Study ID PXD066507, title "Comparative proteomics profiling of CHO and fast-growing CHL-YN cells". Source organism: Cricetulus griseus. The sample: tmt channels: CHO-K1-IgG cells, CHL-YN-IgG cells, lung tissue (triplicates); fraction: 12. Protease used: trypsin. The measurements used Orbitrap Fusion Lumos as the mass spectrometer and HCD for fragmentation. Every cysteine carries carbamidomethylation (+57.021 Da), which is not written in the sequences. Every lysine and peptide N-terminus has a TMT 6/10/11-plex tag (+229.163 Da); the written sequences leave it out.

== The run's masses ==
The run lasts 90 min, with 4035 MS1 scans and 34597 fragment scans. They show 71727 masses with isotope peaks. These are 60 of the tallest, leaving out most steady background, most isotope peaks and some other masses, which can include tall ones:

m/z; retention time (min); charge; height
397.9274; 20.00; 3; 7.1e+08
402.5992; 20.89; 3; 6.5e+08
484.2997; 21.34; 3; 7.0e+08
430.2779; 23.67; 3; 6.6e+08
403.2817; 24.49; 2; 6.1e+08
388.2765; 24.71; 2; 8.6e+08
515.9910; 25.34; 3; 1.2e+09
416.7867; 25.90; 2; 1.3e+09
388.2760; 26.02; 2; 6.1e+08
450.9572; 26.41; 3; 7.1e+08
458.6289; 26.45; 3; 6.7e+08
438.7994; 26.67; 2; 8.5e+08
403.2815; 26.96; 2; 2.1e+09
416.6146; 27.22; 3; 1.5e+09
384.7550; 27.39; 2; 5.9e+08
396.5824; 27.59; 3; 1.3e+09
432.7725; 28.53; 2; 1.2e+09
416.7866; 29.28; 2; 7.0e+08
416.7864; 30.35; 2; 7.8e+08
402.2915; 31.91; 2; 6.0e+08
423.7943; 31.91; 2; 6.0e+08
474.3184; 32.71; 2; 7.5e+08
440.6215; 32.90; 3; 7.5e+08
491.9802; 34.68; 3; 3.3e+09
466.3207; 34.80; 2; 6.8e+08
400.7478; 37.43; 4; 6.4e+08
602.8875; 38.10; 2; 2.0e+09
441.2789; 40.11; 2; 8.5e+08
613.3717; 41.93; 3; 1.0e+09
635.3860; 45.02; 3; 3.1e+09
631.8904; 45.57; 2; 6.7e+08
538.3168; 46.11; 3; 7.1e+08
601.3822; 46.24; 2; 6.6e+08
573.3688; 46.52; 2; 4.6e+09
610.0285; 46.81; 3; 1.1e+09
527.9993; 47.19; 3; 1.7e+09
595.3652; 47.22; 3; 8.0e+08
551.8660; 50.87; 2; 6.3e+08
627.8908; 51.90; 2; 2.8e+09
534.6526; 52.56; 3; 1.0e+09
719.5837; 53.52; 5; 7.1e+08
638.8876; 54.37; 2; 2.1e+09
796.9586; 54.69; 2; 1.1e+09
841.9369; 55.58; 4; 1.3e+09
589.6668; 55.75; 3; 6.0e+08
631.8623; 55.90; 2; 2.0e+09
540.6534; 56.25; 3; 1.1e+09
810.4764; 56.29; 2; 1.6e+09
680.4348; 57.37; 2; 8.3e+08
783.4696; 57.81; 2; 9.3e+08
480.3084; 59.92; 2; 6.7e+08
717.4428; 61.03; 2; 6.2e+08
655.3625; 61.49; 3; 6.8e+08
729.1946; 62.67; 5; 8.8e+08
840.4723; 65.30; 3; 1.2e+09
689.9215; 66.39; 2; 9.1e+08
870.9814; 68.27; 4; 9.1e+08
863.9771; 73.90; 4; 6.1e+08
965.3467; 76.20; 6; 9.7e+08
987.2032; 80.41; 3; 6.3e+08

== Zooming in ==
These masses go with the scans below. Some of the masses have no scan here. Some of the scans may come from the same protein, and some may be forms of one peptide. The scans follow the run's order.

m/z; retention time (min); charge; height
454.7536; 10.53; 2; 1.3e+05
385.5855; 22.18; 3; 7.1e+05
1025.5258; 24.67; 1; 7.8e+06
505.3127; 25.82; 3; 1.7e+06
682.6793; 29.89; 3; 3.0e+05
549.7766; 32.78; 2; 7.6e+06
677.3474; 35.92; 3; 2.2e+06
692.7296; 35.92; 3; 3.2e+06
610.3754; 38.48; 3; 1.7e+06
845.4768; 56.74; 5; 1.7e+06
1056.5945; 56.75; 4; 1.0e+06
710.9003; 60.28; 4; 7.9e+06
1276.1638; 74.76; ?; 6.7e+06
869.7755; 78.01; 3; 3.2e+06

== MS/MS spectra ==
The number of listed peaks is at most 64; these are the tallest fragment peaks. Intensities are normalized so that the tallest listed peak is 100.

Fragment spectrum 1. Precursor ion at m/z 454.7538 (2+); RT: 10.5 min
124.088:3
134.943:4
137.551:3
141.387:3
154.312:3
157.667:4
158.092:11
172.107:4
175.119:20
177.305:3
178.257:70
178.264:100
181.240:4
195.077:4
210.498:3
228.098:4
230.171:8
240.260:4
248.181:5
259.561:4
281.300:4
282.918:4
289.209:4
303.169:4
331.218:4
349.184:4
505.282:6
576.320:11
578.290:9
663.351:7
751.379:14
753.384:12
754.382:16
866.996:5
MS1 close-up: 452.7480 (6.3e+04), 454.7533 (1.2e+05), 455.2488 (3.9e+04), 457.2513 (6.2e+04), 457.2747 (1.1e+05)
Match: TSSASAR [70%]
Labelled peaks:
158.092,y1-NH3
175.119,y1
230.171,whole tag
331.218,b1
505.282,b3
576.320,b4
578.290,y6
663.351,b5

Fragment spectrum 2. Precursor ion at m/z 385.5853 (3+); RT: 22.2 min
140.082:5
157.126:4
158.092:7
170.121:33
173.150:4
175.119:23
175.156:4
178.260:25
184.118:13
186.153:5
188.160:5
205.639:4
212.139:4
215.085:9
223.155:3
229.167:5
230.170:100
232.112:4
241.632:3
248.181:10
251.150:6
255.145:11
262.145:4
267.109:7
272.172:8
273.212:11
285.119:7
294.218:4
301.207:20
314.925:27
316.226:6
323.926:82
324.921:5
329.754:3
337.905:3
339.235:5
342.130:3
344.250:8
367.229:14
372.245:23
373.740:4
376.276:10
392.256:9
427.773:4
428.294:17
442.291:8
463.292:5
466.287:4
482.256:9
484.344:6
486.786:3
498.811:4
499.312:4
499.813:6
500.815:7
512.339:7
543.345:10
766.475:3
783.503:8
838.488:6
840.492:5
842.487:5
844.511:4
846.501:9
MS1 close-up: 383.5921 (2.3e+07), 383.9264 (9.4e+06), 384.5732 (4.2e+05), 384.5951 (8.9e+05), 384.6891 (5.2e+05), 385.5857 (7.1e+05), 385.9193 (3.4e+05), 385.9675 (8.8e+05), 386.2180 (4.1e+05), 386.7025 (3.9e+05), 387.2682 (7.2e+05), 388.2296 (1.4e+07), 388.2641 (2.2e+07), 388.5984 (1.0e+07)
Match: AAPGKPR [95%]
Labelled peaks:
158.092,y1-NH3
175.119,y1
230.170,whole tag
255.145,y2-NH3
272.172,y2
273.212,a1
301.207,b1
344.250,a2
372.245,b2
392.256,y5²⁺
427.773,y6²⁺
442.291,b5²⁺
512.339,internal-PGK
766.475,y5-NH3
783.503,y5

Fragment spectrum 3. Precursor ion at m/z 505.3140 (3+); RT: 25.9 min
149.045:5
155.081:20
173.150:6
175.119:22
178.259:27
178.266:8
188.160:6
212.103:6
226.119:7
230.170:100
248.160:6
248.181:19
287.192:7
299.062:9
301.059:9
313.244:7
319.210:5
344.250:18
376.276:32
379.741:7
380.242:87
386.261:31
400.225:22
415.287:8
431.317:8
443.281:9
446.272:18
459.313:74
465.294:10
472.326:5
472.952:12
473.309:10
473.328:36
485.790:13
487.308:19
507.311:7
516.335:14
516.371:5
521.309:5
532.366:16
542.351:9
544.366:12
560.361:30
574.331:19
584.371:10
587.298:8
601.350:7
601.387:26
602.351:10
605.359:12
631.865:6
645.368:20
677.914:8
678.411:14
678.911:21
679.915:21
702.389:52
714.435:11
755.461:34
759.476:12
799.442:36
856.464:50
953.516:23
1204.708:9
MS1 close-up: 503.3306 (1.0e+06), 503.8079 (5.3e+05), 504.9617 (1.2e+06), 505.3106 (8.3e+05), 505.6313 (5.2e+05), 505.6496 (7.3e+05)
Match: GKDPNAPK [98%]
Labelled peaks:
230.170,whole tag
287.192,b1
376.276,y1
380.242,b3²⁺
473.328,y2
485.790,b5²⁺
521.309,b6²⁺
544.366,y3
755.461,y5
759.476,b3

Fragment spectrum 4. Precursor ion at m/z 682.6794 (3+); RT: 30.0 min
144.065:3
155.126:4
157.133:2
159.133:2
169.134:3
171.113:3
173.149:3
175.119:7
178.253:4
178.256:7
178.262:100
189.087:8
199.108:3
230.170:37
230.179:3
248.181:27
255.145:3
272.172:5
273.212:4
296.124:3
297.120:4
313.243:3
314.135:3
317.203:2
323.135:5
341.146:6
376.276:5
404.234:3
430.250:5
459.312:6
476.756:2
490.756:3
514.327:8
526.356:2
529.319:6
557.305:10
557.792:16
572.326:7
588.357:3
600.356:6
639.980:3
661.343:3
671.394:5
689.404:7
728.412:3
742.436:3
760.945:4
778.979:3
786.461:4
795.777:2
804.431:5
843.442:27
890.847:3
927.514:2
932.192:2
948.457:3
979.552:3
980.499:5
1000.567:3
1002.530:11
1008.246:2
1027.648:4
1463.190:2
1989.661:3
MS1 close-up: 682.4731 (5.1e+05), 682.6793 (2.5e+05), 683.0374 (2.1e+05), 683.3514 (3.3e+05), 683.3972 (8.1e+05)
Match: AEVAAGDHPTDTEM[Oxidation]K [99%]
Labelled peaks:
230.170,whole tag
273.212,a1
376.276,y1
430.250,b2
459.312,y2-CH4SO
490.756,b8²⁺
529.319,b3
588.357,y3-CH4SO
600.356,b4
661.343,p-CH4SO³⁺
671.394,b5
689.404,y4-CH4SO
728.412,b6
804.431,y5-CH4SO
843.442,b7
980.499,b8
1002.530,y7-CH4SO

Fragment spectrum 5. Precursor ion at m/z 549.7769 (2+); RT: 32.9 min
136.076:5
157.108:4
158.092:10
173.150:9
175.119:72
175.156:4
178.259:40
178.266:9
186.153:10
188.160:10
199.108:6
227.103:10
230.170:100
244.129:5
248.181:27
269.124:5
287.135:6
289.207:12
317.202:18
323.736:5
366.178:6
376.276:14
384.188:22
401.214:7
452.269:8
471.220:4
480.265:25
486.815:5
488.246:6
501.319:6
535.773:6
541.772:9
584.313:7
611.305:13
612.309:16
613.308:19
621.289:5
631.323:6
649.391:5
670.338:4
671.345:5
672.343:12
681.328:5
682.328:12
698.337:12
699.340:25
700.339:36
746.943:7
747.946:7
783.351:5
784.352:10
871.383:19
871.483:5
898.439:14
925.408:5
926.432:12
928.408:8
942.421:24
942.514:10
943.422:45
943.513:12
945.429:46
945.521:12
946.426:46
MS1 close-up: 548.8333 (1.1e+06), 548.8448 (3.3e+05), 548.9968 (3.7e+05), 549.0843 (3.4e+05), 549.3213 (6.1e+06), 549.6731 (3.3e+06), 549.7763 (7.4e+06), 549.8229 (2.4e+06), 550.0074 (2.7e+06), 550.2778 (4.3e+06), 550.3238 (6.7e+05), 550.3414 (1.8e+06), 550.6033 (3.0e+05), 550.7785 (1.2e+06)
Match: SYMSPER [99%]
Labelled peaks:
136.076,imm(Y)
157.108,y1-H2O
158.092,y1-NH3
175.119,y1
230.170,whole tag
287.135,y2-NH3
289.207,a1
317.202,b1
384.188,y3-NH3
401.214,y3
452.269,a2
471.220,y4-NH3
480.265,b2
488.246,y4
611.305,b3
698.337,b4

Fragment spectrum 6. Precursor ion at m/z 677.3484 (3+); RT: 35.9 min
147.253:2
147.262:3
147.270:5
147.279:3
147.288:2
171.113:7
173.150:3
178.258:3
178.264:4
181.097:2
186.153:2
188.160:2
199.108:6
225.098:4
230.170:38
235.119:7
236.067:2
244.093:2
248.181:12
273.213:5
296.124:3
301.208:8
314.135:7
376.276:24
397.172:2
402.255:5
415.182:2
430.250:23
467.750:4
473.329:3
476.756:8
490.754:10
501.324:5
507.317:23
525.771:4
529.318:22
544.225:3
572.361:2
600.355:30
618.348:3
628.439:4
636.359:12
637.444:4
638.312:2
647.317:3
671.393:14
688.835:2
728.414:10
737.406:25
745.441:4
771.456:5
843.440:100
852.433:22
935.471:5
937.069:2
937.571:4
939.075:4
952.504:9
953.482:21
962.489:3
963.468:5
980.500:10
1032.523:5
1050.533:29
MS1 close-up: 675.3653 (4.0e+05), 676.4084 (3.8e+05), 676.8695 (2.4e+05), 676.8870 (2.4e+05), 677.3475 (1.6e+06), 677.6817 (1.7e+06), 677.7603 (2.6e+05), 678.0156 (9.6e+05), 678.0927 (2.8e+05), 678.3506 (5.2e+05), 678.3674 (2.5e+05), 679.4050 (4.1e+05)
Relative to scan 4, the neutral mass is about 15.99 Da lighter. The peaks in common include that scan's b3, b4, b5, b6, b7, b8, b8²⁺ and y1.
Match: AEVAAGDHPTDTEMK [99%]
Labelled peaks:
171.113,internal-VA
181.097,internal-PT-H2O
199.108,internal-PT
230.170,whole tag
235.119,internal-HP
244.093,internal-AGD
273.213,a1
296.124,internal-PTD-H2O
301.208,b1
314.135,internal-PTD
376.276,y1
402.255,a2
415.182,internal-PTDT
430.250,b2
490.754,b8²⁺
501.324,a3
507.317,y2
525.771,y7²⁺
529.318,b3
544.225,internal-PTDTE
572.361,a4
600.355,b4
618.348,y3-H2O
636.359,y3
638.312,b11-H2O²⁺
647.317,b11²⁺
671.393,b5
688.835,b12-H2O²⁺
728.414,b6
737.406,y4
843.440,b7
852.433,y5
935.471,y6-H2O
952.504,a8
953.482,y6
962.489,b8-H2O
980.500,b8
1032.523,y7-H2O
1050.533,y7

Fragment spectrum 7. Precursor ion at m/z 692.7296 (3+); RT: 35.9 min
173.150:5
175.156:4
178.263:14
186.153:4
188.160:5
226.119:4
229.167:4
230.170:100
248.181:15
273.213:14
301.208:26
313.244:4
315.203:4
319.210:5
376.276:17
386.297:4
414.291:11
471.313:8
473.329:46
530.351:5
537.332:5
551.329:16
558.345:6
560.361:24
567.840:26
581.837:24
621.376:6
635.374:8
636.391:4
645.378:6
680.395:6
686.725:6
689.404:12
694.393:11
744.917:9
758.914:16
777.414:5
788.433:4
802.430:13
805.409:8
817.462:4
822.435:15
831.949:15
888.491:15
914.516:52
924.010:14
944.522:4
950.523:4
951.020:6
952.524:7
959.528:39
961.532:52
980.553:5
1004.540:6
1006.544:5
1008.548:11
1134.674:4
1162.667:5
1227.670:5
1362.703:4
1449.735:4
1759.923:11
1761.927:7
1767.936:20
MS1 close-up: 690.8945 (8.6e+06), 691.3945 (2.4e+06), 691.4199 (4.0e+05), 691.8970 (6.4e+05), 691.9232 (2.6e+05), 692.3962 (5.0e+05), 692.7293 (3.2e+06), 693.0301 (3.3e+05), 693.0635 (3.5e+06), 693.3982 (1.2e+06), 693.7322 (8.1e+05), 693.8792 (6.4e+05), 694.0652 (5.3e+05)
Match: ALGSSCKPQESPK [99%]
Labelled peaks:
226.119,internal-PQ
230.170,whole tag
273.213,a1
301.208,b1
376.276,y1
386.297,a2
414.291,b2
471.313,b3
473.329,y2
530.351,a4
558.345,b4
560.361,y3
581.837,b7²⁺
636.391,y7²⁺
645.378,b5
686.725,p-H2O³⁺
689.404,y4
694.393,b9²⁺
758.914,b10²⁺
777.414,a6
802.430,b11²⁺
805.409,b6
817.462,y5
831.949,y11²⁺
888.491,y12²⁺
914.516,y6
1134.674,a7
1162.667,b7

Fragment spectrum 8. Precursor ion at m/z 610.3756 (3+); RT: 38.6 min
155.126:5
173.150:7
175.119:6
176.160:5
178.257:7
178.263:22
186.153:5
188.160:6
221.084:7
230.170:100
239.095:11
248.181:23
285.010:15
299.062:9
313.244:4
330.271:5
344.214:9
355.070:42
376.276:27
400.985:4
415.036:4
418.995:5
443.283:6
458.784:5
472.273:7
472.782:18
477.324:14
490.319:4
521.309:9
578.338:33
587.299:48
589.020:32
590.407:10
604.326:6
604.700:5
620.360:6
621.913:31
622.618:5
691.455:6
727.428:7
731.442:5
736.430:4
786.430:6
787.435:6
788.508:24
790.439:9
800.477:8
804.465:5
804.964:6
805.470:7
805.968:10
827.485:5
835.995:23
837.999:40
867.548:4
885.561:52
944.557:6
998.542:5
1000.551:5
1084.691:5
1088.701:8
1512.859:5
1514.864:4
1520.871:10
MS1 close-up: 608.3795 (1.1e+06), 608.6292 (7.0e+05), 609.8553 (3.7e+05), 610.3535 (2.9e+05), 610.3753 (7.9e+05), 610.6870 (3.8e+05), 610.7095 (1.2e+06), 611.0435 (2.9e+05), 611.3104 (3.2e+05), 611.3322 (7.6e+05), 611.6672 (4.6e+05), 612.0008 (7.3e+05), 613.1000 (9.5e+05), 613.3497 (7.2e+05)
Match: NQDKPPTLTK [99%]
Labelled peaks:
230.170,whole tag
344.214,b1
376.276,y1
443.283,y6²⁺
472.273,b2
472.782,b4²⁺
477.324,y2
521.309,b5²⁺
587.299,b3
590.407,y3
604.700,p-NH3³⁺
620.360,b7²⁺
621.913,y7²⁺
691.455,y4
727.428,b9²⁺
788.508,y5
867.548,y6-H2O
885.561,y6
944.557,b4

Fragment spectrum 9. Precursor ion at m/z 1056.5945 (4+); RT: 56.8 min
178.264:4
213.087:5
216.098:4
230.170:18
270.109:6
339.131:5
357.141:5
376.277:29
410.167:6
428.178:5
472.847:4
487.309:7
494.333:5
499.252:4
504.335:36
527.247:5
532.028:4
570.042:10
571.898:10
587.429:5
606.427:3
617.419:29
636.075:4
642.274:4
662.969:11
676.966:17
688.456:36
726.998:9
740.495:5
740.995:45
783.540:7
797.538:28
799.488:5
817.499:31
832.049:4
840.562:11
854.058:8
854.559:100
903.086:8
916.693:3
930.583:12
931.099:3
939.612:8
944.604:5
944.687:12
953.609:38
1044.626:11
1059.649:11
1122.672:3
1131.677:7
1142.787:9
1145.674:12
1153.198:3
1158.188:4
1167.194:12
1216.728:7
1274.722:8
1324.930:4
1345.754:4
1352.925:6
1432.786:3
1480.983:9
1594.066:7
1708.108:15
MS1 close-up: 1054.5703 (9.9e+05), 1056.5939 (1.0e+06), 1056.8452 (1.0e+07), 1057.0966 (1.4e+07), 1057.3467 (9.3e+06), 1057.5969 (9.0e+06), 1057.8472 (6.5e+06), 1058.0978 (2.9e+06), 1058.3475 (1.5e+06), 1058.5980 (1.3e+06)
Match: KKPTPIQLNPTPDGSAVNGTSSAETNLEALQK [99%]
Labelled peaks:
213.087,internal-PD
216.098,internal-TN
230.170,whole tag
270.109,internal-PDG
357.141,internal-PDGS
376.277,y1
428.178,internal-PDGSA
472.847,b2²⁺
487.309,y2-NH3
494.333,b7³⁺
504.335,y2
527.247,internal-PDGSAV
532.028,b8³⁺
570.042,b9³⁺
571.898,b4²⁺
587.429,b1
617.419,y3
636.075,b11³⁺
676.966,b6²⁺
688.456,y4
740.995,b7²⁺
797.538,b8²⁺
799.488,y5-H2O
817.499,y5
854.559,b9²⁺
903.086,b10²⁺
916.693,a2
930.583,y6
944.604,b11-H2O²⁺
944.687,b2
953.609,b11²⁺
1044.626,y7
1059.649,b13²⁺
1122.672,b15-H2O²⁺
1131.677,b15²⁺
1142.787,b4
1145.674,y8
1158.188,b16-H2O²⁺
1167.194,b16²⁺
1216.728,b17²⁺
1274.722,y9
1324.930,a6
1345.754,y10
1352.925,b6
1432.786,y11
1480.983,b7
1594.066,b8
1708.108,b9

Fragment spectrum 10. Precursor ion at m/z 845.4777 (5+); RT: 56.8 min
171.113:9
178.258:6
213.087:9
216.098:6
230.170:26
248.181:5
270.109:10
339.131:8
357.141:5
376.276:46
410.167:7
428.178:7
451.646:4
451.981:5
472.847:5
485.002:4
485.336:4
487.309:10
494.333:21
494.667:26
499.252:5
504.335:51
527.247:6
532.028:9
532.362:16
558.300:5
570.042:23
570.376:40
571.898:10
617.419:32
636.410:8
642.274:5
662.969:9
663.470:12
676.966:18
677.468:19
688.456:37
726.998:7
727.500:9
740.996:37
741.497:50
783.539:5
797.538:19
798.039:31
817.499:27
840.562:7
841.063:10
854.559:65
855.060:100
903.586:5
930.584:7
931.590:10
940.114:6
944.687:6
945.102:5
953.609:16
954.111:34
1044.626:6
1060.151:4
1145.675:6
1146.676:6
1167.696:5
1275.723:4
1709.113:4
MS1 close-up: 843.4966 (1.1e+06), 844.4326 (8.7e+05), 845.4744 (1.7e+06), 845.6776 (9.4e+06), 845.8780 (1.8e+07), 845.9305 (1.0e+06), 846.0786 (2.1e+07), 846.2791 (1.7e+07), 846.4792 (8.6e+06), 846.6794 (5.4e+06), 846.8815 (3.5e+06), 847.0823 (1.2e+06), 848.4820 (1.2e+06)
Same neutral mass as scan 9, at another charge and at about the same time. Recurring here: that scan's y1, y2, y3, y4, y5, y6, y7 and y8.
Match: KKPTPIQLNPTPDGSAVNGTSSAETNLEALQK [90%]
Labelled peaks:
171.113,internal-AV
213.087,internal-PD
216.098,internal-TN
230.170,whole tag
270.109,internal-PDG
357.141,internal-PDGS
376.276,y1
428.178,internal-PDGSA
451.646,b6³⁺
451.981,b6³⁺ M+1
472.847,b2²⁺
487.309,y2-NH3
494.333,b7³⁺
494.667,b7³⁺ M+1
504.335,y2
527.247,internal-PDGSAV
532.028,b8³⁺
532.362,b8³⁺ M+1
570.042,b9³⁺
570.376,b9³⁺ M+1
571.898,b4²⁺
617.419,y3
676.966,b6²⁺
677.468,b6²⁺ M+1
688.456,y4
740.996,b7²⁺
741.497,b7²⁺ M+1
797.538,b8²⁺
798.039,b8²⁺ M+1
817.499,y5
854.559,b9²⁺
855.060,b9²⁺ M+1
930.584,y6
944.687,b2
945.102,b11-NH3²⁺
953.609,b11²⁺
954.111,b11²⁺ M+1
1044.626,y7
1145.675,y8
1146.676,y8 M+1

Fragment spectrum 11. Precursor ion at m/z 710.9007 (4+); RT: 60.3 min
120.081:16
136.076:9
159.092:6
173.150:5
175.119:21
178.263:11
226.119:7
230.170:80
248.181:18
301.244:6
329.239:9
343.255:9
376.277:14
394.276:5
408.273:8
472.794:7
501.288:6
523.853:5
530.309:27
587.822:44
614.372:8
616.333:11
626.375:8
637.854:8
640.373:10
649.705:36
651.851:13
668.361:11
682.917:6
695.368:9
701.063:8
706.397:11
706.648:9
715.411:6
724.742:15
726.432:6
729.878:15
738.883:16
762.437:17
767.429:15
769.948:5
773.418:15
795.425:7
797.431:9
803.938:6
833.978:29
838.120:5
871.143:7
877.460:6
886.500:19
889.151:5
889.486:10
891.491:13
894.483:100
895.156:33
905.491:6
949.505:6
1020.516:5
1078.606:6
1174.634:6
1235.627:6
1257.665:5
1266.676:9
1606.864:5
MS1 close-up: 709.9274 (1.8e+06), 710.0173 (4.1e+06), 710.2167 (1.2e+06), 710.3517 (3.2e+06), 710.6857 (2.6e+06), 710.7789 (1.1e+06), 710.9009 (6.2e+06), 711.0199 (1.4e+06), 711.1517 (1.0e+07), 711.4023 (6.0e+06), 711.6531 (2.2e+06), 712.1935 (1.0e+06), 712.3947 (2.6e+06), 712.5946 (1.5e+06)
Match: VKEEDDGASSLKPGALFFSR [99%]
Labelled peaks:
120.081,imm(F)
175.119,y1
226.119,internal-PGA
230.170,whole tag
301.244,a1
329.239,b1
408.273,b3²⁺
472.794,b4²⁺
530.309,b5²⁺
587.822,b6²⁺
616.333,b7²⁺
626.375,y9²⁺
649.705,b12³⁺
651.851,b8²⁺
682.917,y10²⁺
695.368,b9²⁺
701.063,b14³⁺
706.397,p-H2O⁴⁺
706.648,p-NH3⁴⁺
724.742,b15³⁺
726.432,y11²⁺
729.878,b10-H2O²⁺
738.883,b10²⁺
762.437,b16³⁺
769.948,y12²⁺
795.425,b11²⁺
797.431,y7
833.978,y14²⁺
838.120,y19³⁺
877.460,y8-NH3
889.486,b19³⁺
891.491,y15²⁺
894.483,y8
1174.634,b6

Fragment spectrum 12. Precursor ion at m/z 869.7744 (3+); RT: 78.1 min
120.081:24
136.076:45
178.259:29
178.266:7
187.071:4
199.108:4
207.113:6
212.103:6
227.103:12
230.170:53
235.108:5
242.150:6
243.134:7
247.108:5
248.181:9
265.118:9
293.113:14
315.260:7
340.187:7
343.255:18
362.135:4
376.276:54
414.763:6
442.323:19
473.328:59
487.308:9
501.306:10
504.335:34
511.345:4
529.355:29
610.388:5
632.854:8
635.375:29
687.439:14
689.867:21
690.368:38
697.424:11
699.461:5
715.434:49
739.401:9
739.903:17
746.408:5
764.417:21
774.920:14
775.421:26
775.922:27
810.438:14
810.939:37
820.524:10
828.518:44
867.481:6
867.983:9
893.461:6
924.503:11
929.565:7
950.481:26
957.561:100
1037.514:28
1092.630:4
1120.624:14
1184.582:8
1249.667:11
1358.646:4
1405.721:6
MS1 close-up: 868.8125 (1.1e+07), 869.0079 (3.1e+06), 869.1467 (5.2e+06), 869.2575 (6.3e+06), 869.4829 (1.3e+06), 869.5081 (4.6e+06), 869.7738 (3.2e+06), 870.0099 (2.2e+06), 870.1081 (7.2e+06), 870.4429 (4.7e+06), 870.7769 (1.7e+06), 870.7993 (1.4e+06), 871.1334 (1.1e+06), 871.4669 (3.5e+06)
Match: IVSWLEYESSFSGEEMQK [99%]
Labelled peaks:
120.081,imm(F)
136.076,imm(Y)
187.071,internal-GE
207.113,internal-SF-CO
230.170,whole tag
235.108,internal-SF
243.134,internal-LE
265.118,internal-EY-CO
293.113,internal-EY
315.260,a1
343.255,b1
376.276,y1
442.323,b2
487.308,y2-NH3
504.335,y2
511.345,b3-H2O
529.355,b3
635.375,y3
687.439,a4
697.424,b4-H2O
715.434,b4
746.408,y4-H2O
764.417,y4
828.518,b5
893.461,y5
929.565,a6
950.481,y6
957.561,b6
1037.514,y7
1092.630,a7
1120.624,b7
1184.582,y8
1249.667,b8
1358.646,y10
1405.721,b10-H2O

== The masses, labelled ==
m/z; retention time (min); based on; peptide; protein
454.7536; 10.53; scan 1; TSSASAR (uncertain); XRCC1, if the peptide is right
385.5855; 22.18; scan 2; AAPGKPR; XRCC1
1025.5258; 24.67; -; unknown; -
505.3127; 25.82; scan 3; GKDPNAPK; Ssrp1
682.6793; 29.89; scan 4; AEVAAGDHPTDTEM[Oxidation]K; peptidylprolyl isomerase (A0A8C2MV34)
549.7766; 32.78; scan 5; SYMSPER; MAP2K1
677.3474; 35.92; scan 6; AEVAAGDHPTDTEMK; peptidylprolyl isomerase (A0A8C2MV34)
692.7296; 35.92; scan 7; ALGSSCKPQESPK; XRCC1
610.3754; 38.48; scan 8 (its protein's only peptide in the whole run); NQDKPPTLTK; Cers5 (rests on one peptide)
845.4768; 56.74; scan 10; KKPTPIQLNPTPDGSAVNGTSSAETNLEALQK; MAP2K1
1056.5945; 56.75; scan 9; KKPTPIQLNPTPDGSAVNGTSSAETNLEALQK; MAP2K1
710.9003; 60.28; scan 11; VKEEDDGASSLKPGALFFSR; XRCC1
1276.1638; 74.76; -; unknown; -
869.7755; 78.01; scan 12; IVSWLEYESSFSGEEMQK; peptidylprolyl isomerase (A0A8C2MV34)

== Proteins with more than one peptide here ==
- Scans 2, 7 and 11: 3 peptides of DNA repair protein XRCC1 (XRCC1, O54935). These scans cover residues 179-198, 235-247 and 296-302 of its 633 residues. Scan 1 may belong here too.
- Scans 4, 6 and 12: 2 peptides of peptidylprolyl isomerase (A0A8C2MV34). These scans cover residues 296-313 and 427-441 of its 458 residues.
- Scans 5, 9 and 10: 2 peptides of Dual specificity mitogen-activated protein kinase kinase 1 (MAP2K1, Q63980). These scans cover residues 4-35 and 228-234 of its 393 residues.